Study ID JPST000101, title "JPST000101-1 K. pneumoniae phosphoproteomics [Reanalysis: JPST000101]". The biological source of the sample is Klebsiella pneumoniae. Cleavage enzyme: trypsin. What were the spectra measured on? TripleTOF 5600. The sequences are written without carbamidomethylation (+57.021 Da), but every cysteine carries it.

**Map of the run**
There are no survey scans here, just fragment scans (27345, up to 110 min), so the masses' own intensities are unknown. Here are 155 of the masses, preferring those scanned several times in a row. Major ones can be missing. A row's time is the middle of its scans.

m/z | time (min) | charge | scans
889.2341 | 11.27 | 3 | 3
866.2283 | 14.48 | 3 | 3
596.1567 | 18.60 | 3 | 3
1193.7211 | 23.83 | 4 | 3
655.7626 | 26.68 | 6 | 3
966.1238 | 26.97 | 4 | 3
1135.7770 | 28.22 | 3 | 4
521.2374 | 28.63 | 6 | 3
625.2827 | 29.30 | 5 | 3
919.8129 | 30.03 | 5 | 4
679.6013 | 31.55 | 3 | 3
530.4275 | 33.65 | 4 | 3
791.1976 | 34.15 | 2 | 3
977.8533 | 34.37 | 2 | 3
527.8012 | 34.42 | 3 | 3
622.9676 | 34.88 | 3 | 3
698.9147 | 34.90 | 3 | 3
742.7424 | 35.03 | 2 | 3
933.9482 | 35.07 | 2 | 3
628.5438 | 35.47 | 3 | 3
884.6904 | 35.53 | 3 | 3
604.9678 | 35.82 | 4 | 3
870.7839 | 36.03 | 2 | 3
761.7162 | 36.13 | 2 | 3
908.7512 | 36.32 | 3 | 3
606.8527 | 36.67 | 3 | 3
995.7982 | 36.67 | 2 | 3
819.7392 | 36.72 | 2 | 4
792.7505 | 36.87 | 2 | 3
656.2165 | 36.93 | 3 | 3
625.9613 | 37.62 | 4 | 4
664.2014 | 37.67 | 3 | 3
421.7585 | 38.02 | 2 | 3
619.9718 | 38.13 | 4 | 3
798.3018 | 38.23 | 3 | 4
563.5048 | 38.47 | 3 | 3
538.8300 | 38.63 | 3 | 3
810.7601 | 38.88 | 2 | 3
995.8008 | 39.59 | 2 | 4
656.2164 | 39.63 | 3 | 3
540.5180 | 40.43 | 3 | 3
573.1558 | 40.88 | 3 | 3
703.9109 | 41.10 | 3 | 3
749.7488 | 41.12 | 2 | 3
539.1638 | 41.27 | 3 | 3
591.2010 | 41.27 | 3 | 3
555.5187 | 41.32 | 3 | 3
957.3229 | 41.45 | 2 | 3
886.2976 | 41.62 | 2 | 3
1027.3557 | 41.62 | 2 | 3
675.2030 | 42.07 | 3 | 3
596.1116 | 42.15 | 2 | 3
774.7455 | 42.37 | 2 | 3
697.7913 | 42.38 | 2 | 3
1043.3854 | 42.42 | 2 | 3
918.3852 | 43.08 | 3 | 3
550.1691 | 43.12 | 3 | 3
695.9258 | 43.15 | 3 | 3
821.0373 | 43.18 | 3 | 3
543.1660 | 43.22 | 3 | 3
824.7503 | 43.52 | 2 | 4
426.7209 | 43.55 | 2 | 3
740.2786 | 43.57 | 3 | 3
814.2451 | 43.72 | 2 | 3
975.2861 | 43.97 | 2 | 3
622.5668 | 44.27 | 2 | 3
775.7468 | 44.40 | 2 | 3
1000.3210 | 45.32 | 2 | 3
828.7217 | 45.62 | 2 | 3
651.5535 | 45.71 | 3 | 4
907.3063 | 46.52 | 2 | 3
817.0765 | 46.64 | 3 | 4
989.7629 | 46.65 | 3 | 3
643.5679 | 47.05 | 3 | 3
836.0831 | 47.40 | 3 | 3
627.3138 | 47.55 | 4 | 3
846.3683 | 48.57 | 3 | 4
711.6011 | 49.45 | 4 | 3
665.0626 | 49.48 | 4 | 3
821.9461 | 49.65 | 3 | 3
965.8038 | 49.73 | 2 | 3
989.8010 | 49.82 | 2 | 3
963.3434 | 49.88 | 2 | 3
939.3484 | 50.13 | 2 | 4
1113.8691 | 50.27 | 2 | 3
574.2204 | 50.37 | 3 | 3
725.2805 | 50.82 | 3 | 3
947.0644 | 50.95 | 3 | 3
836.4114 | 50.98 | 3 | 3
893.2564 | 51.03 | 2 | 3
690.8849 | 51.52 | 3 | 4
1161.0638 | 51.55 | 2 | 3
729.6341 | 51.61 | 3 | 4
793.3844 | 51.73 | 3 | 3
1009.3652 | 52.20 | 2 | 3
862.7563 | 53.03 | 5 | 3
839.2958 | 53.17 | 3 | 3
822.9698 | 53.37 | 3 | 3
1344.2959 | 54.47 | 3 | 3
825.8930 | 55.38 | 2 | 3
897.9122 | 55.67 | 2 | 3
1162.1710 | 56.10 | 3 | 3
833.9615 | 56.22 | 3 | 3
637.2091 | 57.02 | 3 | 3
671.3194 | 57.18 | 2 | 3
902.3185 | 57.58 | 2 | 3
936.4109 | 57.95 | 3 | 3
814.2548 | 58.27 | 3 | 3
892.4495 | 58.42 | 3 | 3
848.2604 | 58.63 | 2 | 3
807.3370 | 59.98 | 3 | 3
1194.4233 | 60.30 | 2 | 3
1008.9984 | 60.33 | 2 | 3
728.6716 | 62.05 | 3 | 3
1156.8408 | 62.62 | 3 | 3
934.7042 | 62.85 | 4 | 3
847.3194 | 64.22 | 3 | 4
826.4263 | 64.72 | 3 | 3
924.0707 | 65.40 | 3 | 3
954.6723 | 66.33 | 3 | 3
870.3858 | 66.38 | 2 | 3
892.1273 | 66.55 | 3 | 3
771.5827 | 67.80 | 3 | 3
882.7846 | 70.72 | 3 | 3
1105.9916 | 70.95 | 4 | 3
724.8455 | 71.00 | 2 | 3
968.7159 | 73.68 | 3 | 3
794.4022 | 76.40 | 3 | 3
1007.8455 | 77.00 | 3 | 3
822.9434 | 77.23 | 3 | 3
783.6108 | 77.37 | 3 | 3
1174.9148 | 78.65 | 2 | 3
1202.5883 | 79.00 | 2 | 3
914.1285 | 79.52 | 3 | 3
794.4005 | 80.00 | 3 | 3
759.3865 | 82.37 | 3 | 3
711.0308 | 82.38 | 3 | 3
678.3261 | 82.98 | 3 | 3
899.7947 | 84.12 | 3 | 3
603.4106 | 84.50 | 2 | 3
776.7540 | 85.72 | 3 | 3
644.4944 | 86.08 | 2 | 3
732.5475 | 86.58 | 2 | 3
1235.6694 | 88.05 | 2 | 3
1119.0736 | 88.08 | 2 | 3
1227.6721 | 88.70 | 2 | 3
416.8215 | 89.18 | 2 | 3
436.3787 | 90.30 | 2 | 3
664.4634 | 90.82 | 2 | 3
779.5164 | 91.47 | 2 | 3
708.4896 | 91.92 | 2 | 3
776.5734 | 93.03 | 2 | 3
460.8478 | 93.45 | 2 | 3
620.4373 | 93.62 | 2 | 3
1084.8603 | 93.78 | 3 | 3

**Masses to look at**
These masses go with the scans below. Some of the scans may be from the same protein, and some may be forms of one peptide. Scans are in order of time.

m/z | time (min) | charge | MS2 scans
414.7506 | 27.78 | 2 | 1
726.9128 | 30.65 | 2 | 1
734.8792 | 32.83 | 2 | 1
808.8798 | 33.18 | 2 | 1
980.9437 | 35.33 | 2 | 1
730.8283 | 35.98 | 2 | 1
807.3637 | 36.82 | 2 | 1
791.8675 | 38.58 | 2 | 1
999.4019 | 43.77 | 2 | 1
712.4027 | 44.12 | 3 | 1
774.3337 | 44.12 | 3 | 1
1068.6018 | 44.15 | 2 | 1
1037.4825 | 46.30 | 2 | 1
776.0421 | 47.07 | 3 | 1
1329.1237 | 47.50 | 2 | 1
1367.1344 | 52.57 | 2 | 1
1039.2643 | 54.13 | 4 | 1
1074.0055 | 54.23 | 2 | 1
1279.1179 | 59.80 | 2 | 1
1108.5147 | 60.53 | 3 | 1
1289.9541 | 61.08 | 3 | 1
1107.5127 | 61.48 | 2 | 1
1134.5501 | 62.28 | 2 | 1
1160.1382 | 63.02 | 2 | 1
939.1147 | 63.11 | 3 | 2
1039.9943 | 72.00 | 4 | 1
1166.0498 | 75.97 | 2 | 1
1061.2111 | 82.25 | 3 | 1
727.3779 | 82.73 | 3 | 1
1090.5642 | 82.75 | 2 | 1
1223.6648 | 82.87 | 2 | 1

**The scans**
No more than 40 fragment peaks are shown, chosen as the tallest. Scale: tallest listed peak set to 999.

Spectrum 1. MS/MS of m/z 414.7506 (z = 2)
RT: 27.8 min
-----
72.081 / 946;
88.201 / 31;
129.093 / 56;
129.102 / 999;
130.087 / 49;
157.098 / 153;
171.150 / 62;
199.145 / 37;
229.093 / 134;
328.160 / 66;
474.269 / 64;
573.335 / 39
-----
Putative peptide: GVVVNNVK
Posterior probability: 90%
Ions assigned:
-----
72.081 / 946 V immonium;
88.201 / 31 ?;
129.093 / 56 ?;
129.102 / 999 a2;
130.087 / 49 y1-17;
157.098 / 153 b2;
171.150 / 62 internal-VV-28;
199.145 / 37 internal-VV;
229.093 / 134 internal-NN;
328.160 / 66 internal-VNN;
474.269 / 64 y4;
573.335 / 39 y5
-----

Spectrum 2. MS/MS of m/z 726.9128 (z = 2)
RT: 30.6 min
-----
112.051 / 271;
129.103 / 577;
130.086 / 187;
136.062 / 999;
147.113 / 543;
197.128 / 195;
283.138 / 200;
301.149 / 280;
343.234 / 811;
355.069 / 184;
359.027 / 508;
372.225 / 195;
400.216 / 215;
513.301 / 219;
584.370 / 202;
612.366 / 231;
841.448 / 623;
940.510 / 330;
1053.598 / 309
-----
Putative peptide: KGDVIVGANQQPVK
Posterior probability: 90%
Ions assigned:
-----
112.051 / 271 ?;
129.103 / 577 y1-18;
130.086 / 187 y1-17;
136.062 / 999 ?;
147.113 / 543 y1;
197.128 / 195 internal-PV;
283.138 / 200 b3-18;
301.149 / 280 b3;
343.234 / 811 y3;
355.069 / 184 ?;
359.027 / 508 ?;
372.225 / 195 ?;
400.216 / 215 b4;
513.301 / 219 b5;
584.370 / 202 a6;
612.366 / 231 b6;
841.448 / 623 y8;
940.510 / 330 y9;
1053.598 / 309 y10
-----

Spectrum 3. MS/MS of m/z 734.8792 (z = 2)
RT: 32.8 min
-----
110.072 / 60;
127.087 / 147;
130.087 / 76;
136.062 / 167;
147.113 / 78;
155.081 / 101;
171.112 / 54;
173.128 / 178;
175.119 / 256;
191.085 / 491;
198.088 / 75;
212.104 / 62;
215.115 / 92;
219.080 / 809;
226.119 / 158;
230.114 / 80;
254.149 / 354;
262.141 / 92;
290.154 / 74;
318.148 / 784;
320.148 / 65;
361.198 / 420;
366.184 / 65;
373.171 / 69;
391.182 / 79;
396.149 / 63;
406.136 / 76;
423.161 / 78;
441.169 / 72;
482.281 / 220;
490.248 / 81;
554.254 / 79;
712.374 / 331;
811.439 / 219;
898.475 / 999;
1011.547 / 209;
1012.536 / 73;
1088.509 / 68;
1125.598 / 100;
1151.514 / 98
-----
Putative peptide: GGTQNISVTEVHAR
Posterior probability: 99%
Ions assigned:
-----
110.072 / 60 H immonium;
127.087 / 147 ?;
130.087 / 76 ?;
136.062 / 167 ?;
147.113 / 78 ?;
155.081 / 101 ?;
171.112 / 54 ?;
173.128 / 178 ?;
175.119 / 256 y1;
191.085 / 491 ?;
198.088 / 75 b3-18;
212.104 / 62 ?;
215.115 / 92 ?;
219.080 / 809 ?;
226.119 / 158 ?;
230.114 / 80 ?;
254.149 / 354 ?;
262.141 / 92 ?;
290.154 / 74 ?;
318.148 / 784 ?;
320.148 / 65 ?;
361.198 / 420 ?;
366.184 / 65 y3-17;
373.171 / 69 ?;
391.182 / 79 ?;
396.149 / 63 ?;
406.136 / 76 ?;
423.161 / 78 ?;
441.169 / 72 b5-17;
482.281 / 220 y4;
490.248 / 81 ?;
554.254 / 79 b6-17;
712.374 / 331 y6;
811.439 / 219 y7;
898.475 / 999 y8;
1011.547 / 209 y9;
1012.536 / 73 ?;
1088.509 / 68 ?;
1125.598 / 100 y10;
1151.514 / 98 ?
-----

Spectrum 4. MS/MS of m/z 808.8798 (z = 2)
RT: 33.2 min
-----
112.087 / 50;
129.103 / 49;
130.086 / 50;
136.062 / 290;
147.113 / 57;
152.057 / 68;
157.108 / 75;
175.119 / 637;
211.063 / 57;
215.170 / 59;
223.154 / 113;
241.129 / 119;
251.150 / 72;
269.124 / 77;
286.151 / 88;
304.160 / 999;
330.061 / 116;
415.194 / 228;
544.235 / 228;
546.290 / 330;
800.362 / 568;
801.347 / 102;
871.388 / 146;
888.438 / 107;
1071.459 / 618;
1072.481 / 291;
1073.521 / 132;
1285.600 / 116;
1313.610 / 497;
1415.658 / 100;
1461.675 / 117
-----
Putative peptide: REEENAAAAEIEER
Posterior probability: 99%
Ions assigned:
-----
112.087 / 50 R-17 immonium;
129.103 / 49 ?;
130.086 / 50 ?;
136.062 / 290 ?;
147.113 / 57 ?;
152.057 / 68 ?;
157.108 / 75 y1-18;
175.119 / 637 y1;
211.063 / 57 ?;
215.170 / 59 ?;
223.154 / 113 ?;
241.129 / 119 ?;
251.150 / 72 ?;
269.124 / 77 b2-17;
286.151 / 88 b2;
304.160 / 999 y2;
330.061 / 116 ?;
415.194 / 228 b3;
544.235 / 228 b4;
546.290 / 330 y4;
800.362 / 568 b7;
801.347 / 102 ?;
871.388 / 146 b8;
888.438 / 107 y8;
1071.459 / 618 b10;
1072.481 / 291 ?;
1073.521 / 132 y10;
1285.600 / 116 a12;
1313.610 / 497 b12;
1415.658 / 100 ?;
1461.675 / 117 ?
-----

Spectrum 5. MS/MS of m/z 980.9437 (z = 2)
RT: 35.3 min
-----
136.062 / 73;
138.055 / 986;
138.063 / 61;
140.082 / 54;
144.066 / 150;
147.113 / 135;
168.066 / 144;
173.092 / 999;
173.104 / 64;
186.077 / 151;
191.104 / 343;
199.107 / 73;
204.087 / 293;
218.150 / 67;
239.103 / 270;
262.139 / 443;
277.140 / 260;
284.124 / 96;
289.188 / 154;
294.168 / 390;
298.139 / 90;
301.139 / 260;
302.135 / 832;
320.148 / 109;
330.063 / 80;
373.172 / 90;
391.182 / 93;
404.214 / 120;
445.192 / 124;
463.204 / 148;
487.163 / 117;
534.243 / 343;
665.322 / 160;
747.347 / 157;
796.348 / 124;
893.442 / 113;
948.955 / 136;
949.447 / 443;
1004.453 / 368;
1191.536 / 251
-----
Putative peptide: HRPETNM(ox)ADLDNFDAAK
Posterior probability: 90%
Ions assigned:
-----
136.062 / 73 ?;
138.055 / 986 ?;
138.063 / 61 ?;
140.082 / 54 ?;
144.066 / 150 ?;
147.113 / 135 y1;
168.066 / 144 ?;
173.092 / 999 ?;
173.104 / 64 ?;
186.077 / 151 ?;
191.104 / 343 ?;
199.107 / 73 ?;
204.087 / 293 ?;
218.150 / 67 y2;
239.103 / 270 ?;
262.139 / 443 ?;
277.140 / 260 b2-17;
284.124 / 96 ?;
289.188 / 154 y3;
294.168 / 390 b2;
298.139 / 90 ?;
301.139 / 260 ?;
302.135 / 832 ?;
320.148 / 109 ?;
330.063 / 80 ?;
373.172 / 90 ?;
391.182 / 93 ?;
404.214 / 120 y4;
445.192 / 124 ?;
463.204 / 148 ?;
487.163 / 117 ?;
534.243 / 343 ?;
665.322 / 160 y6;
747.347 / 157 ?;
796.348 / 124 ?;
893.442 / 113 y8;
948.955 / 136 ?;
949.447 / 443 ?;
1004.453 / 368 b9-64;
1191.536 / 251 ?
-----

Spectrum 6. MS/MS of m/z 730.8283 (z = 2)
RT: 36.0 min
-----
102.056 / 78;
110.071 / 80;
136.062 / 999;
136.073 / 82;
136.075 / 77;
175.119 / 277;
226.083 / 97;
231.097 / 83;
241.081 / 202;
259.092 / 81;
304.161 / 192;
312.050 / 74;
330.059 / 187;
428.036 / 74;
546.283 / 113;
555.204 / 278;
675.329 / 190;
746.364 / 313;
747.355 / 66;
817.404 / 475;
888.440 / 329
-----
Against scan 4, this peptide measures about 156.10 Da lighter. Shared peaks include scan 4's y1, y2, y4 and y8. Moved by the same mass: scan 4's b3 to 259.092 (b2 here).
Putative peptide: EEENAAAAEIEER
Posterior probability: 99%
Ions assigned:
-----
102.056 / 78 a1;
110.071 / 80 ?;
136.062 / 999 ?;
136.073 / 82 ?;
136.075 / 77 ?;
175.119 / 277 y1;
226.083 / 97 ?;
231.097 / 83 a2;
241.081 / 202 b2-18;
259.092 / 81 b2;
304.161 / 192 y2;
312.050 / 74 ?;
330.059 / 187 ?;
428.036 / 74 ?;
546.283 / 113 y4;
555.204 / 278 b5-18;
675.329 / 190 y5;
746.364 / 313 y6;
747.355 / 66 ?;
817.404 / 475 y7;
888.440 / 329 y8
-----

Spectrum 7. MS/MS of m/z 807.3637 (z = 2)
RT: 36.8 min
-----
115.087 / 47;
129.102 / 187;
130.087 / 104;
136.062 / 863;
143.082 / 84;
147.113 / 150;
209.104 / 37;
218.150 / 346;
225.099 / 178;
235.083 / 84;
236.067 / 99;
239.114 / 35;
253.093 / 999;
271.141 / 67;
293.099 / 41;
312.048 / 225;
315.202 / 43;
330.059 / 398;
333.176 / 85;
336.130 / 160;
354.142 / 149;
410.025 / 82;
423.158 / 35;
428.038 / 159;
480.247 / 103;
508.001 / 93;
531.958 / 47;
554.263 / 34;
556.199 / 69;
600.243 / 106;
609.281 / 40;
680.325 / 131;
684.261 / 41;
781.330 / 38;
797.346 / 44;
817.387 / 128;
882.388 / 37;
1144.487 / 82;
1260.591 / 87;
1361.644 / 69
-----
Putative peptide: DHTSDQLHAEFDAK
Posterior probability: 99%
Ions assigned:
-----
115.087 / 47 ?;
129.102 / 187 y1-18;
130.087 / 104 y1-17;
136.062 / 863 ?;
143.082 / 84 ?;
147.113 / 150 y1;
209.104 / 37 internal-HA;
218.150 / 346 y2;
225.099 / 178 a2;
235.083 / 84 b2-18;
236.067 / 99 ?;
239.114 / 35 internal-HT;
253.093 / 999 b2;
271.141 / 67 ?;
293.099 / 41 ?;
312.048 / 225 ?;
315.202 / 43 ?;
330.059 / 398 ?;
333.176 / 85 y3;
336.130 / 160 b3-18;
354.142 / 149 b3;
410.025 / 82 ?;
423.158 / 35 b4-18;
428.038 / 159 ?;
480.247 / 103 y4;
508.001 / 93 ?;
531.958 / 47 ?;
554.263 / 34 ?;
556.199 / 69 b5;
600.243 / 106 ?;
609.281 / 40 y5;
680.325 / 131 y6;
684.261 / 41 b6;
781.330 / 38 ?;
797.346 / 44 b7;
817.387 / 128 y7;
882.388 / 37 ?;
1144.487 / 82 ?;
1260.591 / 87 y11;
1361.644 / 69 y12
-----

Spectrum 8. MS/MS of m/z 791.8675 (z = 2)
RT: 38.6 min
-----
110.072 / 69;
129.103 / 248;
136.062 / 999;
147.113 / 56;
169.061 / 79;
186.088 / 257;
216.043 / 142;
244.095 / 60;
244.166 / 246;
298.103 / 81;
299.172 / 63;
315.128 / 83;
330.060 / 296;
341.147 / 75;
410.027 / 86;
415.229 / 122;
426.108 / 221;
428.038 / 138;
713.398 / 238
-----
Putative peptide: ANEAY(ph)LQGQLGNPK
Posterior probability: 90%
Ions assigned:
-----
110.072 / 69 ?;
129.103 / 248 y1-18;
136.062 / 999 ?;
147.113 / 56 y1;
169.061 / 79 b2-17;
186.088 / 257 b2;
216.043 / 142 Y(ph) immonium;
244.095 / 60 ?;
244.166 / 246 y2;
298.103 / 81 b3-17;
299.172 / 63 internal-LQG;
315.128 / 83 b3;
330.060 / 296 ?;
341.147 / 75 ?;
410.027 / 86 ?;
415.229 / 122 y4;
426.108 / 221 ?;
428.038 / 138 ?;
713.398 / 238 y7
-----

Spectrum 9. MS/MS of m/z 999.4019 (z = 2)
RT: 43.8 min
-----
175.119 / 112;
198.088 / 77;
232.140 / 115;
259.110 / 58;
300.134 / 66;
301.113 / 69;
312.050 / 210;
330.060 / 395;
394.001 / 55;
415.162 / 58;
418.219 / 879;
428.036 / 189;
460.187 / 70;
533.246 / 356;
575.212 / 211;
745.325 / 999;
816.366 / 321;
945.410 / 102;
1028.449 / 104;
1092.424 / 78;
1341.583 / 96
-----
Putative peptide: QSFDDGQQM(ox)EAPDDWGR
Posterior probability: 99%
Ions assigned:
-----
175.119 / 112 y1;
198.088 / 77 b2-18;
232.140 / 115 y2;
259.110 / 58 ?;
300.134 / 66 ?;
301.113 / 69 internal-DGQ;
312.050 / 210 ?;
330.060 / 395 ?;
394.001 / 55 ?;
415.162 / 58 ?;
418.219 / 879 y3;
428.036 / 189 ?;
460.187 / 70 b4-18;
533.246 / 356 y4;
575.212 / 211 b5-18;
745.325 / 999 y6;
816.366 / 321 y7;
945.410 / 102 y8;
1028.449 / 104 y9-64;
1092.424 / 78 ?;
1341.583 / 96 y12-64
-----

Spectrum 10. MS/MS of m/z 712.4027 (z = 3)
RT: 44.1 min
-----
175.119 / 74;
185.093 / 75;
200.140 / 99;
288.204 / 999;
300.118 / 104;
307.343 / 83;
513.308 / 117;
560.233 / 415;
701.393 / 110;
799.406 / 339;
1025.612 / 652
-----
Putative peptide: KGDVIVGANQQPVKNIADLR
Posterior probability: 90%
Ions assigned:
-----
175.119 / 74 y1;
185.093 / 75 ?;
200.140 / 99 ?;
288.204 / 999 y2;
300.118 / 104 ?;
307.343 / 83 ?;
513.308 / 117 b5;
560.233 / 415 ?;
701.393 / 110 y6;
799.406 / 339 ?;
1025.612 / 652 y9
-----

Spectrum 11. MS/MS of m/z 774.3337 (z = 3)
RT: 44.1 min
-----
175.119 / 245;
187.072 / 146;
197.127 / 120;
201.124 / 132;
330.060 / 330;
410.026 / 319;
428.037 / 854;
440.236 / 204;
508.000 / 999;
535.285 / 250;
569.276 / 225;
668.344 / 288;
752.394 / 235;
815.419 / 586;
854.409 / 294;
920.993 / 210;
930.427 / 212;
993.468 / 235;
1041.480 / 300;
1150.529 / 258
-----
Putative peptide: DAASVHGESGMEGYDFVEHQR
Posterior probability: 90%
Ions assigned:
-----
175.119 / 245 y1;
187.072 / 146 b2;
197.127 / 120 ?;
201.124 / 132 ?;
330.060 / 330 ?;
410.026 / 319 ?;
428.037 / 854 ?;
440.236 / 204 y3;
508.000 / 999 ?;
535.285 / 250 ?;
569.276 / 225 y4;
668.344 / 288 y5;
752.394 / 235 ?;
815.419 / 586 y6;
854.409 / 294 ?;
920.993 / 210 ?;
930.427 / 212 y7;
993.468 / 235 ?;
1041.480 / 300 ?;
1150.529 / 258 y9
-----

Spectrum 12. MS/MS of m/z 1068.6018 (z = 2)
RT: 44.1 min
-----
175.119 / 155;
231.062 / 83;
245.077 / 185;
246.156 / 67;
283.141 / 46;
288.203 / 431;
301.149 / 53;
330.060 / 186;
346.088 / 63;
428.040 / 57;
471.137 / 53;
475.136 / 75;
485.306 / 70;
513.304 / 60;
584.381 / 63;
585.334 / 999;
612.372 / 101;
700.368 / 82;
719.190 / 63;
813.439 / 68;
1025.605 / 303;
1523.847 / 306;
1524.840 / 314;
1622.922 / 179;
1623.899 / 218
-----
Putative peptide: KGDVIVGANQQPVKNIADLR isolated at M+1
Posterior probability: 85%
Ions assigned:
-----
175.119 / 155 y1;
231.062 / 83 ?;
245.077 / 185 ?;
246.156 / 67 ?;
283.141 / 46 b3-18;
288.203 / 431 y2;
301.149 / 53 b3;
330.060 / 186 ?;
346.088 / 63 ?;
428.040 / 57 ?;
471.137 / 53 ?;
475.136 / 75 ?;
485.306 / 70 a5;
513.304 / 60 b5;
584.381 / 63 a6;
585.334 / 999 ?;
612.372 / 101 b6;
700.368 / 82 ?;
719.190 / 63 ?;
813.439 / 68 ?;
1025.605 / 303 y9;
1523.847 / 306 y14;
1524.840 / 314 y14+i;
1622.922 / 179 y15;
1623.899 / 218 ?
-----

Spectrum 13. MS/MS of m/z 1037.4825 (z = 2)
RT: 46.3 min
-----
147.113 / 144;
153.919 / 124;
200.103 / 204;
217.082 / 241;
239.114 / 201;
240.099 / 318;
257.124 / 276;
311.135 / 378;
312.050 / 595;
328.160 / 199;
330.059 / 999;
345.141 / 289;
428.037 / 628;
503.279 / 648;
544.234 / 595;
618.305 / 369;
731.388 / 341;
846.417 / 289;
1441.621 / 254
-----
Putative peptide: SEQQAQGADEAIDLN(deam)NELK
Posterior probability: 85%
Ions assigned:
-----
147.113 / 144 y1;
153.919 / 124 ?;
200.103 / 204 internal-QA;
217.082 / 241 b2;
239.114 / 201 ?;
240.099 / 318 ?;
257.124 / 276 internal-QQ;
311.135 / 378 ?;
312.050 / 595 ?;
328.160 / 199 internal-QQA;
330.059 / 999 ?;
345.141 / 289 b3;
428.037 / 628 ?;
503.279 / 648 y4;
544.234 / 595 b5;
618.305 / 369 y5;
731.388 / 341 y6;
846.417 / 289 y7;
1441.621 / 254 ?
-----

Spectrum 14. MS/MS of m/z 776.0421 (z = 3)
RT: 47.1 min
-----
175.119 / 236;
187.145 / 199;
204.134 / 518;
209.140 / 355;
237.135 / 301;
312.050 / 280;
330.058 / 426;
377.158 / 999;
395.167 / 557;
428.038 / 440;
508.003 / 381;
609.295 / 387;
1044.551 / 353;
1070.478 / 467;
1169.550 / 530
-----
Putative peptide: EQHVTIPSHQVNAEFFEEGK
Posterior probability: 90%
Ions assigned:
-----
175.119 / 236 ?;
187.145 / 199 ?;
204.134 / 518 y2;
209.140 / 355 internal-HV-28;
237.135 / 301 internal-HV;
312.050 / 280 ?;
330.058 / 426 ?;
377.158 / 999 b3-18;
395.167 / 557 b3;
428.038 / 440 ?;
508.003 / 381 ?;
609.295 / 387 ?;
1044.551 / 353 ?;
1070.478 / 467 y9;
1169.550 / 530 y10
-----

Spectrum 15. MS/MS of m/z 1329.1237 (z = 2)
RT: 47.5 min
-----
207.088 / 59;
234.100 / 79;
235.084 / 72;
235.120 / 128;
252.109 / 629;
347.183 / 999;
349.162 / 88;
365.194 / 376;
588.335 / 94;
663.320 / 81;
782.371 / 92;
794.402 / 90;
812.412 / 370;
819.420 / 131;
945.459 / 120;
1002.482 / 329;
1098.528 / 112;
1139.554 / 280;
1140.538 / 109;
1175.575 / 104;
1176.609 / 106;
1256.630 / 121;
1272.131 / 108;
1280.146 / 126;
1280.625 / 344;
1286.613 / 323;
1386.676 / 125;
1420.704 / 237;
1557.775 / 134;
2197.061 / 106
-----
Putative peptide: HNLPHNSLNFVFHGGS(ph)GSSAQEIK
Posterior probability: 80%
Alternatives: HNLPHNSLNFVFHGGSGSS(ph)AQEIK (5%)
The fragments leave the site open.
Ions assigned (best match):
-----
207.088 / 59 ?;
234.100 / 79 b2-18;
235.084 / 72 b2-17;
235.120 / 128 internal-PH;
252.109 / 629 b2;
347.183 / 999 b3-18;
349.162 / 88 internal-PHN;
365.194 / 376 b3;
588.335 / 94 y5;
663.320 / 81 internal-PHNSLN;
782.371 / 92 b7-18;
794.402 / 90 ?;
812.412 / 370 ?;
819.420 / 131 y8;
945.459 / 120 y10-98;
1002.482 / 329 y11-98;
1098.528 / 112 ?;
1139.554 / 280 y12-98;
1140.538 / 109 ?;
1175.575 / 104 ?;
1176.609 / 106 ?;
1256.630 / 121 b11-17;
1272.131 / 108 ?;
1280.146 / 126 ?;
1280.625 / 344 ?;
1286.613 / 323 y13-98;
1386.676 / 125 ?;
1420.704 / 237 b12;
1557.775 / 134 b13;
2197.061 / 106 ?
-----

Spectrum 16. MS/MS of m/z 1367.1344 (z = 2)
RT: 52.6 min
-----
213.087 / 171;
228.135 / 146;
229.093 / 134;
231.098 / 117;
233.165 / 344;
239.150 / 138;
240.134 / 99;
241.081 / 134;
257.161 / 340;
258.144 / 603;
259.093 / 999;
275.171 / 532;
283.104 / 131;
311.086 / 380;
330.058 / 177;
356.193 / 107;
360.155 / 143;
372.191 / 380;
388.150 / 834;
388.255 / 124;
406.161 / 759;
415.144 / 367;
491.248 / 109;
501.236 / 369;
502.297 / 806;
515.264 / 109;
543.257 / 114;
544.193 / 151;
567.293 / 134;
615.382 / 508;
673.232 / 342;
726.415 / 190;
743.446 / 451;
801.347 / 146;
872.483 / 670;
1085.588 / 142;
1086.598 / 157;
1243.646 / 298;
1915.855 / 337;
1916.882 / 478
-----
Putative peptide: EEFLANNPDSDEESANVEQLNIQK
Posterior probability: 90%
Ions assigned:
-----
213.087 / 171 internal-PD;
228.135 / 146 internal-LN;
229.093 / 134 internal-NN;
231.098 / 117 a2;
233.165 / 344 ?;
239.150 / 138 ?;
240.134 / 99 ?;
241.081 / 134 b2-18;
257.161 / 340 y2-18;
258.144 / 603 y2-17;
259.093 / 999 b2;
275.171 / 532 y2;
283.104 / 131 ?;
311.086 / 380 ?;
330.058 / 177 ?;
356.193 / 107 internal-QLN;
360.155 / 143 ?;
372.191 / 380 ?;
388.150 / 834 b3-18;
388.255 / 124 y3;
406.161 / 759 b3;
415.144 / 367 internal-PDSD;
491.248 / 109 ?;
501.236 / 369 b4-18;
502.297 / 806 y4;
515.264 / 109 ?;
543.257 / 114 ?;
544.193 / 151 ?;
567.293 / 134 ?;
615.382 / 508 y5;
673.232 / 342 internal-PDSDEE;
726.415 / 190 y6-17;
743.446 / 451 y6;
801.347 / 146 b7-17;
872.483 / 670 y7;
1085.588 / 142 y9;
1086.598 / 157 y9+i;
1243.646 / 298 ?;
1915.855 / 337 ?;
1916.882 / 478 ?
-----

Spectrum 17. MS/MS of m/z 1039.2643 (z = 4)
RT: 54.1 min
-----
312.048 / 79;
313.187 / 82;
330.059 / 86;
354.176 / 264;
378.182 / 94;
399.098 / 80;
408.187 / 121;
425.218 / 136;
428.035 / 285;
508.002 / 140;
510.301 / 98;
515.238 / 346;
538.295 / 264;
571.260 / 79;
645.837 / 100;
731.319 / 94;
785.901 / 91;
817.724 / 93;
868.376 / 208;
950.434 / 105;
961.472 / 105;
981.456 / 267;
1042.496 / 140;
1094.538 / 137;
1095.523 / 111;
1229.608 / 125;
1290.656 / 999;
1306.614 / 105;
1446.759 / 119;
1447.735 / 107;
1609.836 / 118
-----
Putative peptide: TDVPQGAAILGAISGAHHVHQM(ox)AEHYGVPVILHTDHCAK
Posterior probability: 90%
Ions assigned:
-----
312.048 / 79 ?;
313.187 / 82 internal-GAAI;
330.059 / 86 ?;
354.176 / 264 internal-PQGA;
378.182 / 94 y3;
399.098 / 80 ?;
408.187 / 121 ?;
425.218 / 136 internal-PQGAA;
428.035 / 285 ?;
508.002 / 140 ?;
510.301 / 98 ?;
515.238 / 346 y4;
538.295 / 264 ?;
571.260 / 79 ?;
645.837 / 100 y11^2;
731.319 / 94 y6;
785.901 / 91 ?;
817.724 / 93 ?;
868.376 / 208 y7;
950.434 / 105 ?;
961.472 / 105 ?;
981.456 / 267 y8;
1042.496 / 140 ?;
1094.538 / 137 y9;
1095.523 / 111 ?;
1229.608 / 125 y21^2;
1290.656 / 999 y11;
1306.614 / 105 ?;
1446.759 / 119 y13;
1447.735 / 107 ?;
1609.836 / 118 y14
-----

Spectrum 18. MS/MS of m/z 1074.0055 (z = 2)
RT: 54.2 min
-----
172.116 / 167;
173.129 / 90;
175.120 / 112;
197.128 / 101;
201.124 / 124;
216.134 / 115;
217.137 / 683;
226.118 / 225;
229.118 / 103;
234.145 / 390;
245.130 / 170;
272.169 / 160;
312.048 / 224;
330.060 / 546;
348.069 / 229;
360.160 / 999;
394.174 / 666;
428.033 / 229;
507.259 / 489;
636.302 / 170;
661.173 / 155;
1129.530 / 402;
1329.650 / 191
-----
Putative peptide: MIDLSEESLHENIEICSK
Posterior probability: 90%
Ions assigned:
-----
172.116 / 167 ?;
173.129 / 90 internal-LS-28;
175.120 / 112 ?;
197.128 / 101 ?;
201.124 / 124 internal-LS;
216.134 / 115 y2-18;
217.137 / 683 a2;
226.118 / 225 ?;
229.118 / 103 internal-ID;
234.145 / 390 y2;
245.130 / 170 b2;
272.169 / 160 ?;
312.048 / 224 ?;
330.060 / 546 ?;
348.069 / 229 ?;
360.160 / 999 b3;
394.174 / 666 y3;
428.033 / 229 ?;
507.259 / 489 y4;
636.302 / 170 y5;
661.173 / 155 ?;
1129.530 / 402 y9;
1329.650 / 191 y11
-----

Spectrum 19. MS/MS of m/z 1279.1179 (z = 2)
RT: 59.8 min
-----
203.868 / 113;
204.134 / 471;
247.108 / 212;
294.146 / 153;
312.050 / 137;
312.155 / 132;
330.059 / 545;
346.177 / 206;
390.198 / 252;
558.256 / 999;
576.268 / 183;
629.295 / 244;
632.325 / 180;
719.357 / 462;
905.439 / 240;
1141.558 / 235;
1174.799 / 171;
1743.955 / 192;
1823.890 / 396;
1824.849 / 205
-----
Putative peptide: (pyro)-QTVYTASPESQQIHVWSLEADGK
Posterior probability: 90%
Ions assigned:
-----
203.868 / 113 ?;
204.134 / 471 y2;
247.108 / 212 ?;
294.146 / 153 b3-18;
312.050 / 137 ?;
312.155 / 132 b3;
330.059 / 545 ?;
346.177 / 206 ?;
390.198 / 252 y4;
558.256 / 999 b5-18;
576.268 / 183 b5;
629.295 / 244 b6-18;
632.325 / 180 y6;
719.357 / 462 y7;
905.439 / 240 y8;
1141.558 / 235 y10;
1174.799 / 171 ?;
1743.955 / 192 ?;
1823.890 / 396 y16;
1824.849 / 205 ?
-----

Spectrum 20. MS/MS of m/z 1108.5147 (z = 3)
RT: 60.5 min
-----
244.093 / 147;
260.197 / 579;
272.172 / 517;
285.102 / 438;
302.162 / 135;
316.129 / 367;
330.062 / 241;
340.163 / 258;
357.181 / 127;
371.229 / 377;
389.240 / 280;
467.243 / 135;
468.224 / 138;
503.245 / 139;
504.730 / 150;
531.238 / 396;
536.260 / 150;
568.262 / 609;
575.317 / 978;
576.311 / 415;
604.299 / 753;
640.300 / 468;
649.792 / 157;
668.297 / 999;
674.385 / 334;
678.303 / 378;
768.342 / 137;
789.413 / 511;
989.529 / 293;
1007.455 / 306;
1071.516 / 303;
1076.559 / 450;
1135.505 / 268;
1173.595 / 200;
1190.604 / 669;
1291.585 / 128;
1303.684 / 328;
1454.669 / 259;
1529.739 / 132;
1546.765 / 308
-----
Putative peptide: HM(ox)VFHPNQQYGYCVNELNSSIDVWELK
Posterior probability: 99%
Ions assigned:
-----
244.093 / 147 internal-NE;
260.197 / 579 y2;
272.172 / 517 ?;
285.102 / 438 b2;
302.162 / 135 ?;
316.129 / 367 internal-WE;
330.062 / 241 ?;
340.163 / 258 internal-PNQ;
357.181 / 127 ?;
371.229 / 377 y3-18;
389.240 / 280 y3;
467.243 / 135 b4-64;
468.224 / 138 ?;
503.245 / 139 a4;
504.730 / 150 ?;
531.238 / 396 b4;
536.260 / 150 ?;
568.262 / 609 b9^2;
575.317 / 978 y4;
576.311 / 415 ?;
604.299 / 753 b5-64;
640.300 / 468 a5;
649.792 / 157 b10^2;
668.297 / 999 b5;
674.385 / 334 y5;
678.303 / 378 b11^2;
768.342 / 137 ?;
789.413 / 511 y6;
989.529 / 293 y8;
1007.455 / 306 b8;
1071.516 / 303 b9-64;
1076.559 / 450 y9;
1135.505 / 268 b9;
1173.595 / 200 ?;
1190.604 / 669 y10;
1291.585 / 128 ?;
1303.684 / 328 y11;
1454.669 / 259 ?;
1529.739 / 132 y13-17;
1546.765 / 308 y13
-----

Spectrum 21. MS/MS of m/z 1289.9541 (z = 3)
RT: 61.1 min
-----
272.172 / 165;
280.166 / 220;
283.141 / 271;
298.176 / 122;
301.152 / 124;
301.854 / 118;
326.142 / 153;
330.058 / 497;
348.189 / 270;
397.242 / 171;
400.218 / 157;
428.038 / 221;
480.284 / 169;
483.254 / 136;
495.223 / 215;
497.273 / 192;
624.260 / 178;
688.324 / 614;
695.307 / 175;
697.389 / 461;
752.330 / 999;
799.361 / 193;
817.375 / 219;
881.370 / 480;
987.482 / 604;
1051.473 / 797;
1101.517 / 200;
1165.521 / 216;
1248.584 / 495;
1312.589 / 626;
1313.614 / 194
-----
Putative peptide: DGKPVTVTVELQQSNQTQVDSSTIFNGIEGAEM(ox)SNK
Posterior probability: 90%
Ions assigned:
-----
272.172 / 165 ?;
280.166 / 220 internal-PVT-18;
283.141 / 271 b3-18;
298.176 / 122 internal-PVT;
301.152 / 124 b3;
301.854 / 118 ?;
326.142 / 153 ?;
330.058 / 497 ?;
348.189 / 270 y3;
397.242 / 171 ?;
400.218 / 157 ?;
428.038 / 221 ?;
480.284 / 169 ?;
483.254 / 136 ?;
495.223 / 215 y4;
497.273 / 192 b5;
624.260 / 178 ?;
688.324 / 614 y7-64;
695.307 / 175 y6;
697.389 / 461 b7;
752.330 / 999 y7;
799.361 / 193 ?;
817.375 / 219 y8-64;
881.370 / 480 y8;
987.482 / 604 y10-64;
1051.473 / 797 y10;
1101.517 / 200 y11-64;
1165.521 / 216 y11;
1248.584 / 495 y12-64;
1312.589 / 626 y12;
1313.614 / 194 ?
-----

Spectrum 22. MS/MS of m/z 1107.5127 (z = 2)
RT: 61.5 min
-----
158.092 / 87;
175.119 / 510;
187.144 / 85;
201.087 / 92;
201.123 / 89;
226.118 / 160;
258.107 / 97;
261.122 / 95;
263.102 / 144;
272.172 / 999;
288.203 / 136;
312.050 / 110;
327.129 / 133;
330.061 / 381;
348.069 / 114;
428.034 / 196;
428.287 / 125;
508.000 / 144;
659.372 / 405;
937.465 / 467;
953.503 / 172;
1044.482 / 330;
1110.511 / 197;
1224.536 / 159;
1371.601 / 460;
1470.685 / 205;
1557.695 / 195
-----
Putative peptide: LSGEAAQSVFDGDYDEIELR
Posterior probability: 90%
Ions assigned:
-----
158.092 / 87 y1-17;
175.119 / 510 y1;
187.144 / 85 ?;
201.087 / 92 internal-EA;
201.123 / 89 b2;
226.118 / 160 ?;
258.107 / 97 internal-GEA;
261.122 / 95 ?;
263.102 / 144 internal-FD;
272.172 / 999 ?;
288.203 / 136 y2;
312.050 / 110 ?;
327.129 / 133 ?;
330.061 / 381 ?;
348.069 / 114 ?;
428.034 / 196 ?;
428.287 / 125 ?;
508.000 / 144 ?;
659.372 / 405 y5;
937.465 / 467 y7;
953.503 / 172 ?;
1044.482 / 330 ?;
1110.511 / 197 ?;
1224.536 / 159 y10;
1371.601 / 460 y11;
1470.685 / 205 y12;
1557.695 / 195 y13
-----

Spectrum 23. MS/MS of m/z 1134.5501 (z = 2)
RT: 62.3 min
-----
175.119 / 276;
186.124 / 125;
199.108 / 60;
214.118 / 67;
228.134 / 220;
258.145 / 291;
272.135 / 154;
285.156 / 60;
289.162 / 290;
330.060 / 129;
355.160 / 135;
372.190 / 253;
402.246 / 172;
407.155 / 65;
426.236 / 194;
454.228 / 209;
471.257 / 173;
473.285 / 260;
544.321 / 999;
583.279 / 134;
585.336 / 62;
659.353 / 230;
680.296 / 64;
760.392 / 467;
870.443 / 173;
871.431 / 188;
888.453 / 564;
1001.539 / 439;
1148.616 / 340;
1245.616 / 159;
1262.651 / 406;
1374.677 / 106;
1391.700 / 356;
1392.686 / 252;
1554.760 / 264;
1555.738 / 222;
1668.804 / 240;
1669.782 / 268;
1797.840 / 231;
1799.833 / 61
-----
Putative peptide: SGLNVENYENFIQTDAAINR
Posterior probability: 99%
Ions assigned:
-----
175.119 / 276 y1;
186.124 / 125 internal-NV-28;
199.108 / 60 ?;
214.118 / 67 internal-NV;
228.134 / 220 internal-LN;
258.145 / 291 b3;
272.135 / 154 y2-17;
285.156 / 60 internal-GLN;
289.162 / 290 y2;
330.060 / 129 ?;
355.160 / 135 b4-17;
372.190 / 253 b4;
402.246 / 172 y3;
407.155 / 65 internal-ENY;
426.236 / 194 ?;
454.228 / 209 b5-17;
471.257 / 173 b5;
473.285 / 260 y4;
544.321 / 999 y5;
583.279 / 134 b6-17;
585.336 / 62 ?;
659.353 / 230 y6;
680.296 / 64 ?;
760.392 / 467 y7;
870.443 / 173 y8-18;
871.431 / 188 y8-17;
888.453 / 564 y8;
1001.539 / 439 y9;
1148.616 / 340 y10;
1245.616 / 159 y11-17;
1262.651 / 406 y11;
1374.677 / 106 y12-17;
1391.700 / 356 y12;
1392.686 / 252 ?;
1554.760 / 264 y13;
1555.738 / 222 ?;
1668.804 / 240 y14;
1669.782 / 268 ?;
1797.840 / 231 y15;
1799.833 / 61 ?
-----

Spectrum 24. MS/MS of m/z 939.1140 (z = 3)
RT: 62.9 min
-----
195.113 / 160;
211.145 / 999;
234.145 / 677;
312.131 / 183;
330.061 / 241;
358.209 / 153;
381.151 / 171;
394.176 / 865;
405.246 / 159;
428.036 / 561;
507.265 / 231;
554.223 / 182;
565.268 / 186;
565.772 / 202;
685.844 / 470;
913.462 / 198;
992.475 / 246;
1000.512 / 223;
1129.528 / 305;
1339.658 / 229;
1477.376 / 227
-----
Relative to scan 18, the neutral mass is about 668.32 Da heavier. Shared peaks include scan 18's y2, y3, y4 and y9. Moved by the same mass: scan 18's b2 to 913.462 (b8 here).
Putative peptide: PLFSSHMIDLSEESLHENIEICSK
Posterior probability: 90%
Ions assigned:
-----
195.113 / 160 ?;
211.145 / 999 b2;
234.145 / 677 y2;
312.131 / 183 internal-SSH;
330.061 / 241 ?;
358.209 / 153 b3;
381.151 / 171 internal-HEN;
394.176 / 865 y3;
405.246 / 159 ?;
428.036 / 561 ?;
507.265 / 231 y4;
554.223 / 182 ?;
565.268 / 186 y9^2;
565.772 / 202 y9^2+i;
685.844 / 470 ?;
913.462 / 198 b8;
992.475 / 246 y8;
1000.512 / 223 ?;
1129.528 / 305 y9;
1339.658 / 229 ?;
1477.376 / 227 ?
-----

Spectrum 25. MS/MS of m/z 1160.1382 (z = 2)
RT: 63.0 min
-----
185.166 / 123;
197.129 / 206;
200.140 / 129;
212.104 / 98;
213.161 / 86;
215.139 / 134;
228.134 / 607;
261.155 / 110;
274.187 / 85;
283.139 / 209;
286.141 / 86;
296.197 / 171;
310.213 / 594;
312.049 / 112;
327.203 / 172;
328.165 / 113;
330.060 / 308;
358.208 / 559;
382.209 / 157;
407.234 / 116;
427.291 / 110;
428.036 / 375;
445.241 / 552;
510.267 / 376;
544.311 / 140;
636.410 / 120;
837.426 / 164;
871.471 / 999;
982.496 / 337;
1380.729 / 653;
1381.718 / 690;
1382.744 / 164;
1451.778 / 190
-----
Putative peptide: LTLVQVVDAPGQVQPMVVSPNK
Posterior probability: 90%
Ions assigned:
-----
185.166 / 123 internal-LV-28;
197.129 / 206 b2-18;
200.140 / 129 internal-VQ-28;
212.104 / 98 internal-PN;
213.161 / 86 internal-LV;
215.139 / 134 b2;
228.134 / 607 internal-VQ;
261.155 / 110 y2;
274.187 / 85 ?;
283.139 / 209 internal-PGQ;
286.141 / 86 internal-VDA;
296.197 / 171 ?;
310.213 / 594 b3-18;
312.049 / 112 ?;
327.203 / 172 internal-VQV;
328.165 / 113 ?;
330.060 / 308 ?;
358.208 / 559 y3;
382.209 / 157 internal-PGQV;
407.234 / 116 ?;
427.291 / 110 b4;
428.036 / 375 ?;
445.241 / 552 y4;
510.267 / 376 internal-PGQVQ;
544.311 / 140 y5;
636.410 / 120 b6-18;
837.426 / 164 ?;
871.471 / 999 y8;
982.496 / 337 y9-17;
1380.729 / 653 y13;
1381.718 / 690 ?;
1382.744 / 164 ?;
1451.778 / 190 y14
-----

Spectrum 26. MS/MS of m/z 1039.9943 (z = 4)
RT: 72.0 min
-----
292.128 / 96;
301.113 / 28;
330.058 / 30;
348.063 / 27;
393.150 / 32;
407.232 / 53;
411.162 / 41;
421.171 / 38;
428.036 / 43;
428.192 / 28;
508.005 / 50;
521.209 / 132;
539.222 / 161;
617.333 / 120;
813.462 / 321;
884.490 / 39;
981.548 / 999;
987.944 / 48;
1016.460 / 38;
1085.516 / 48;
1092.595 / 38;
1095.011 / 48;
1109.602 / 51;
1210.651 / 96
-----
Putative peptide: EGSHQPDDVQQEAVSRLDTIY(ph)QELQTQPAPVASGGGLR
Posterior probability: 25%
Alternatives: EGSHQPDDVQQEAVS(ph)RLDTIYQELQTQPAPVASGGGLR (20%); EGSHQPDDVQQEAVSRLDT(ph)IYQELQTQPAPVASGGGLR (15%)
The fragments leave the site open.
Ions assigned (best match):
-----
292.128 / 96 ?;
301.113 / 28 ?;
330.058 / 30 ?;
348.063 / 27 ?;
393.150 / 32 b4-18;
407.232 / 53 y9^2;
411.162 / 41 b4;
421.171 / 38 ?;
428.036 / 43 ?;
428.192 / 28 ?;
508.005 / 50 ?;
521.209 / 132 b5-18;
539.222 / 161 b5;
617.333 / 120 y7;
813.462 / 321 y9;
884.490 / 39 y10;
981.548 / 999 y11;
987.944 / 48 b18-17^2;
1016.460 / 38 ?;
1085.516 / 48 ?;
1092.595 / 38 ?;
1095.011 / 48 b20-17^2;
1109.602 / 51 y12;
1210.651 / 96 y13
-----

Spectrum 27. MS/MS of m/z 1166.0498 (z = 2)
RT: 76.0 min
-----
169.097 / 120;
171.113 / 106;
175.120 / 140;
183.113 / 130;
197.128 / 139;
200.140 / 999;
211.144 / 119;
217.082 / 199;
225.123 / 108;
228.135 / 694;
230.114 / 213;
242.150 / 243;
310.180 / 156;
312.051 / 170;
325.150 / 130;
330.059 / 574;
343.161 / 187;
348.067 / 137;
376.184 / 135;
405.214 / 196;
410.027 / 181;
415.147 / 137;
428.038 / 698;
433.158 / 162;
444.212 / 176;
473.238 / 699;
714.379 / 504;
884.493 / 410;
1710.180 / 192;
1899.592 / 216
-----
Putative peptide: NIDTDTQWATWDGILQYYK
Posterior probability: 90%
Ions assigned:
-----
169.097 / 120 ?;
171.113 / 106 internal-GI;
175.120 / 140 ?;
183.113 / 130 ?;
197.128 / 139 ?;
200.140 / 999 a2;
211.144 / 119 ?;
217.082 / 199 internal-DT;
225.123 / 108 ?;
228.135 / 694 b2;
230.114 / 213 internal-TQ;
242.150 / 243 internal-LQ;
310.180 / 156 y2;
312.051 / 170 ?;
325.150 / 130 b3-18;
330.059 / 574 ?;
343.161 / 187 b3;
348.067 / 137 ?;
376.184 / 135 ?;
405.214 / 196 internal-LQY;
410.027 / 181 ?;
415.147 / 137 ?;
428.038 / 698 ?;
433.158 / 162 internal-DTDT;
444.212 / 176 b4;
473.238 / 699 y3;
714.379 / 504 y5;
884.493 / 410 y7;
1710.180 / 192 ?;
1899.592 / 216 ?
-----

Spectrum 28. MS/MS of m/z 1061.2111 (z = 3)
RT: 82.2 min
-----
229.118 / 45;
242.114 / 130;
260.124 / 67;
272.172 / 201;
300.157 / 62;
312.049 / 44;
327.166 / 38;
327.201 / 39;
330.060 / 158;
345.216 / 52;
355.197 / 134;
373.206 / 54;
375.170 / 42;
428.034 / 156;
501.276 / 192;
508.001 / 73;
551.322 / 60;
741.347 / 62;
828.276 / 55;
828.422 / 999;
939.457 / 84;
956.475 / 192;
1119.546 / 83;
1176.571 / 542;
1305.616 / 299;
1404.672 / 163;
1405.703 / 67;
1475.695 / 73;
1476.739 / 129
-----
Putative peptide: TASIITVFSVSEDGSVLAVEGYQPTETQPR
Posterior probability: 90%
Ions assigned:
-----
229.118 / 45 internal-VE;
242.114 / 130 b3-18;
260.124 / 67 b3;
272.172 / 201 y2;
300.157 / 62 internal-AVE;
312.049 / 44 ?;
327.166 / 38 internal-QPT;
327.201 / 39 ?;
330.060 / 158 ?;
345.216 / 52 ?;
355.197 / 134 b4-18;
373.206 / 54 b4;
375.170 / 42 ?;
428.034 / 156 ?;
501.276 / 192 y4;
508.001 / 73 ?;
551.322 / 60 ?;
741.347 / 62 ?;
828.276 / 55 ?;
828.422 / 999 y7;
939.457 / 84 y8-17;
956.475 / 192 y8;
1119.546 / 83 y9;
1176.571 / 542 y10;
1305.616 / 299 y11;
1404.672 / 163 y12;
1405.703 / 67 ?;
1475.695 / 73 y13;
1476.739 / 129 b15-18
-----

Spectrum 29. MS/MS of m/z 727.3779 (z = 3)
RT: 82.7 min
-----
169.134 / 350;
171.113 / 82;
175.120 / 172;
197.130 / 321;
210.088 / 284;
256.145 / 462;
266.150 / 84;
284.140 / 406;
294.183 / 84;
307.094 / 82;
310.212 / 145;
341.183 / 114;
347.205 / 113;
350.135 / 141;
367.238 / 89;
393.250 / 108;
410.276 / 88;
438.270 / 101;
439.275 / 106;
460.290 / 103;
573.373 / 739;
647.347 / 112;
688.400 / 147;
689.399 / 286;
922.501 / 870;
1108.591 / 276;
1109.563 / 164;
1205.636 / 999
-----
Putative peptide: GS(ph)TLPVLGAVPWSFDLIATR
Posterior probability: 55%
Alternatives: GST(ph)LPVLGAVPWSFDLIATR (35%)
The fragments leave the site open.
Ions assigned (best match):
-----
169.134 / 350 internal-PV-28;
171.113 / 82 internal-LG;
175.120 / 172 y1;
197.130 / 321 internal-PV;
210.088 / 284 ?;
256.145 / 462 internal-PW-28;
266.150 / 84 ?;
284.140 / 406 internal-PW;
294.183 / 84 ?;
307.094 / 82 ?;
310.212 / 145 internal-LPV;
341.183 / 114 b4-98;
347.205 / 113 y3;
350.135 / 141 internal-SFD;
367.238 / 89 internal-PVLG;
393.250 / 108 ?;
410.276 / 88 ?;
438.270 / 101 internal-PVLGA;
439.275 / 106 ?;
460.290 / 103 y4;
573.373 / 739 y5;
647.347 / 112 ?;
688.400 / 147 y6;
689.399 / 286 ?;
922.501 / 870 y8;
1108.591 / 276 y9;
1109.563 / 164 ?;
1205.636 / 999 y10
-----

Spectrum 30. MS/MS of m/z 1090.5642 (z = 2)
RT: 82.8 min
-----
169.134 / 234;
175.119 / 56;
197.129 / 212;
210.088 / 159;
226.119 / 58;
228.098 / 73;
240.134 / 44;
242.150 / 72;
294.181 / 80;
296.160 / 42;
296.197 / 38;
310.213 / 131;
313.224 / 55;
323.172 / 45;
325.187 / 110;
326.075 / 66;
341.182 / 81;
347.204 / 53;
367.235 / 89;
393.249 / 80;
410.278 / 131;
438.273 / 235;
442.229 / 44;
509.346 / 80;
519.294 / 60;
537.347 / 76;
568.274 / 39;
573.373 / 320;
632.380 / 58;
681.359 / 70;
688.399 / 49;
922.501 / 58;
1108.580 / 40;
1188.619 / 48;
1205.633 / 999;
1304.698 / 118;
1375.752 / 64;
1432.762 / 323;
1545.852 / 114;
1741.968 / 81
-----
Putative peptide: GST(ph)LPVLGAVPWSFDLIATR
Posterior probability: 55%
Alternatives: GS(ph)TLPVLGAVPWSFDLIATR (40%)
The fragments leave the site open.
Ions assigned (best match):
-----
169.134 / 234 internal-PV-28;
175.119 / 56 y1;
197.129 / 212 internal-PV;
210.088 / 159 ?;
226.119 / 58 ?;
228.098 / 73 b3-98;
240.134 / 44 ?;
242.150 / 72 internal-LGA;
294.181 / 80 ?;
296.160 / 42 ?;
296.197 / 38 ?;
310.213 / 131 internal-LPV;
313.224 / 55 ?;
323.172 / 45 ?;
325.187 / 110 internal-GAVP;
326.075 / 66 b3;
341.182 / 81 b4-98;
347.204 / 53 y3;
367.235 / 89 internal-PVLG;
393.249 / 80 ?;
410.278 / 131 ?;
438.273 / 235 internal-PVLGA;
442.229 / 44 ?;
509.346 / 80 ?;
519.294 / 60 ?;
537.347 / 76 ?;
568.274 / 39 ?;
573.373 / 320 y5;
632.380 / 58 ?;
681.359 / 70 ?;
688.399 / 49 y6;
922.501 / 58 y8;
1108.580 / 40 y9;
1188.619 / 48 ?;
1205.633 / 999 y10;
1304.698 / 118 y11;
1375.752 / 64 ?;
1432.762 / 323 y13;
1545.852 / 114 y14;
1741.968 / 81 y16
-----

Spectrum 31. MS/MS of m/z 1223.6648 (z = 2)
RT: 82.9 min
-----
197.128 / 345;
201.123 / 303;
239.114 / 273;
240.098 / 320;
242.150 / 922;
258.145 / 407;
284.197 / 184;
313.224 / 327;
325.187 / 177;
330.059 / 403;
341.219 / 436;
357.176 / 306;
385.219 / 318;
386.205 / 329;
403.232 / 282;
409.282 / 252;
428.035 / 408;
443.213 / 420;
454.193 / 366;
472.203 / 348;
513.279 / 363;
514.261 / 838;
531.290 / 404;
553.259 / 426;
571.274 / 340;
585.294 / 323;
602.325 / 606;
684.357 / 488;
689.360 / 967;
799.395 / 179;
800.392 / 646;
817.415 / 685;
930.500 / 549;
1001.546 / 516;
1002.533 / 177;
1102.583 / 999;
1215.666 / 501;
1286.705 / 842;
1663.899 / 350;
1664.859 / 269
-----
Putative peptide: GALVDDIVYTIALTAIQSAQQQK
Posterior probability: 99%
Ions assigned:
-----
197.128 / 345 ?;
201.123 / 303 ?;
239.114 / 273 ?;
240.098 / 320 ?;
242.150 / 922 b3;
258.145 / 407 y2-17;
284.197 / 184 internal-ALV;
313.224 / 327 a4;
325.187 / 177 ?;
330.059 / 403 ?;
341.219 / 436 b4;
357.176 / 306 ?;
385.219 / 318 y3-18;
386.205 / 329 y3-17;
403.232 / 282 y3;
409.282 / 252 ?;
428.035 / 408 ?;
443.213 / 420 internal-LVDD;
454.193 / 366 ?;
472.203 / 348 ?;
513.279 / 363 y4-18;
514.261 / 838 y4-17;
531.290 / 404 y4;
553.259 / 426 b6-18;
571.274 / 340 b6;
585.294 / 323 y5-17;
602.325 / 606 y5;
684.357 / 488 b7;
689.360 / 967 y6;
799.395 / 179 ?;
800.392 / 646 y7-17;
817.415 / 685 y7;
930.500 / 549 y8;
1001.546 / 516 y9;
1002.533 / 177 ?;
1102.583 / 999 y10;
1215.666 / 501 y11;
1286.705 / 842 y12;
1663.899 / 350 y15;
1664.859 / 269 ?
-----

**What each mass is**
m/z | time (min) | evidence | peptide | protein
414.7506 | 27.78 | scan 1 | GVVVNNVK | degP
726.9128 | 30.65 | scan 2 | KGDVIVGANQQPVK | degP
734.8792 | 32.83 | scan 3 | GGTQNISVTEVHAR | surA
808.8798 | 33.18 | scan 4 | REEENAAAAEIEER | DNA-binding protein (A0A0V9HIE4)
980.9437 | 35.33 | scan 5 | HRPETNM(ox)ADLDNFDAAK | lysU
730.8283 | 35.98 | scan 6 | EEENAAAAEIEER | DNA-binding protein (A0A0V9HIE4)
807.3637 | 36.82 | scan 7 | DHTSDQLHAEFDAK | lysU
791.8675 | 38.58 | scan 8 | ANEAY(ph)LQGQLGNPK | Fructose-bisphosphate aldolase (A0A2V3KFD2)
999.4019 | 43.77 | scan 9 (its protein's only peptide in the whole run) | QSFDDGQQM(ox)EAPDDWGR | Alpha-1,4 glucan phosphorylase (A0A3S4HAM0) (rests on one peptide)
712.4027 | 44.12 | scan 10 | KGDVIVGANQQPVKNIADLR | degP
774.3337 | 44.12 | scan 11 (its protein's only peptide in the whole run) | DAASVHGESGMEGYDFVEHQR | rihC (rests on one peptide)
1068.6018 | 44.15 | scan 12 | KGDVIVGANQQPVKNIADLR isolated at M+1 | degP
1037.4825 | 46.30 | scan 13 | SEQQAQGADEAIDLN(deam)NELK | lysU
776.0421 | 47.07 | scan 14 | EQHVTIPSHQVNAEFFEEGK | glnA
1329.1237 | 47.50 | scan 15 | HNLPHNSLNFVFHGGS(ph)GSSAQEIK (site uncertain) | Fructose-bisphosphate aldolase (A0A2V3KFD2)
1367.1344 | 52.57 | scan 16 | EEFLANNPDSDEESANVEQLNIQK | Acidic protein msyB (A0A2X3F7Q5)
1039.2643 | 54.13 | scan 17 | TDVPQGAAILGAISGAHHVHQM(ox)AEHYGVPVILHTDHCAK | Fructose-bisphosphate aldolase (A0A2V3KFD2)
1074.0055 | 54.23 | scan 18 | MIDLSEESLHENIEICSK | Fructose-bisphosphate aldolase (A0A2V3KFD2)
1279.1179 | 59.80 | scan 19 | (pyro)-QTVYTASPESQQIHVWSLEADGK | pgl
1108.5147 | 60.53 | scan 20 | HM(ox)VFHPNQQYGYCVNELNSSIDVWELK | pgl
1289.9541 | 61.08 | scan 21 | DGKPVTVTVELQQSNQTQVDSSTIFNGIEGAEM(ox)SNK | degP
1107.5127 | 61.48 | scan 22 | LSGEAAQSVFDGDYDEIELR | Acidic protein msyB (A0A2X3F7Q5)
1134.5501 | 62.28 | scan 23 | SGLNVENYENFIQTDAAINR | degP
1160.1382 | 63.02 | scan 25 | LTLVQVVDAPGQVQPMVVSPNK | pgl
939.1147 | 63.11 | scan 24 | PLFSSHMIDLSEESLHENIEICSK | Fructose-bisphosphate aldolase (A0A2V3KFD2)
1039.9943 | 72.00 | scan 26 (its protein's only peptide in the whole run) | EGSHQPDDVQQEAVSRLDTIY(ph)QELQTQPAPVASGGGLR (only a guess) | Cell division protein ZapE (A0A485TTV5), if the peptide is right (rests on one peptide)
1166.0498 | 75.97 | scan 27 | NIDTDTQWATWDGILQYYK | Fructose-bisphosphate aldolase (A0A2V3KFD2)
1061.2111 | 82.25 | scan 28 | TASIITVFSVSEDGSVLAVEGYQPTETQPR | pgl
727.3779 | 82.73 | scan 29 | GS(ph)TLPVLGAVPWSFDLIATR (site uncertain) | Phosphate acetyltransferase (A0A5D3K1B5)
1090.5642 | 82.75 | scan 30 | GST(ph)LPVLGAVPWSFDLIATR (site uncertain) | Phosphate acetyltransferase (A0A5D3K1B5)
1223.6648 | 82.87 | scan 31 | GALVDDIVYTIALTAIQSAQQQK | Phosphate acetyltransferase (A0A5D3K1B5)

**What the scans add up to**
- Scans 1, 2, 10, 12, 21 and 23: 5 peptides of peptidase Do (degP, A6T4W5). These scans cover residues 217-236, 373-408, 413-420 and 432-451 of its 477 residues.
- Scans 4 and 6: 2 peptides of DNA-binding protein (hns_2, A0A0V9HIE4). These scans cover residues 41-54 of its 135 residues.
- Scans 5, 7 and 13: 3 peptides of Lysine--tRNA ligase (lysU, A0A377XNX4). These scans cover residues 2-20, 43-56 and 336-352 of its 505 residues.
- Scans 8, 15, 17, 18, 24 and 27: 6 peptides of Fructose-bisphosphate aldolase (fbaA_1, A0A2V3KFD2). These scans cover residues 76-114, 137-160, 253-276 and 287-319 of its 359 residues.
- Scans 16 and 22: 2 peptides of Acidic protein msyB (NCTC9128_07483, A0A2X3F7Q5). These scans cover residues 20-43 and 71-90 of its 156 residues.
- Scans 19, 20, 25 and 28: 4 peptides of 6-phosphogluconolactonase (pgl, A6T6J6). These scans cover residues 3-47, 180-206 and 249-278 of its 331 residues.
- Scans 29, 30 and 31: 2 peptides of Phosphate acetyltransferase (FXN67_06165, A0A5D3K1B5). These scans cover residues 212-231 and 693-715 of its 715 residues.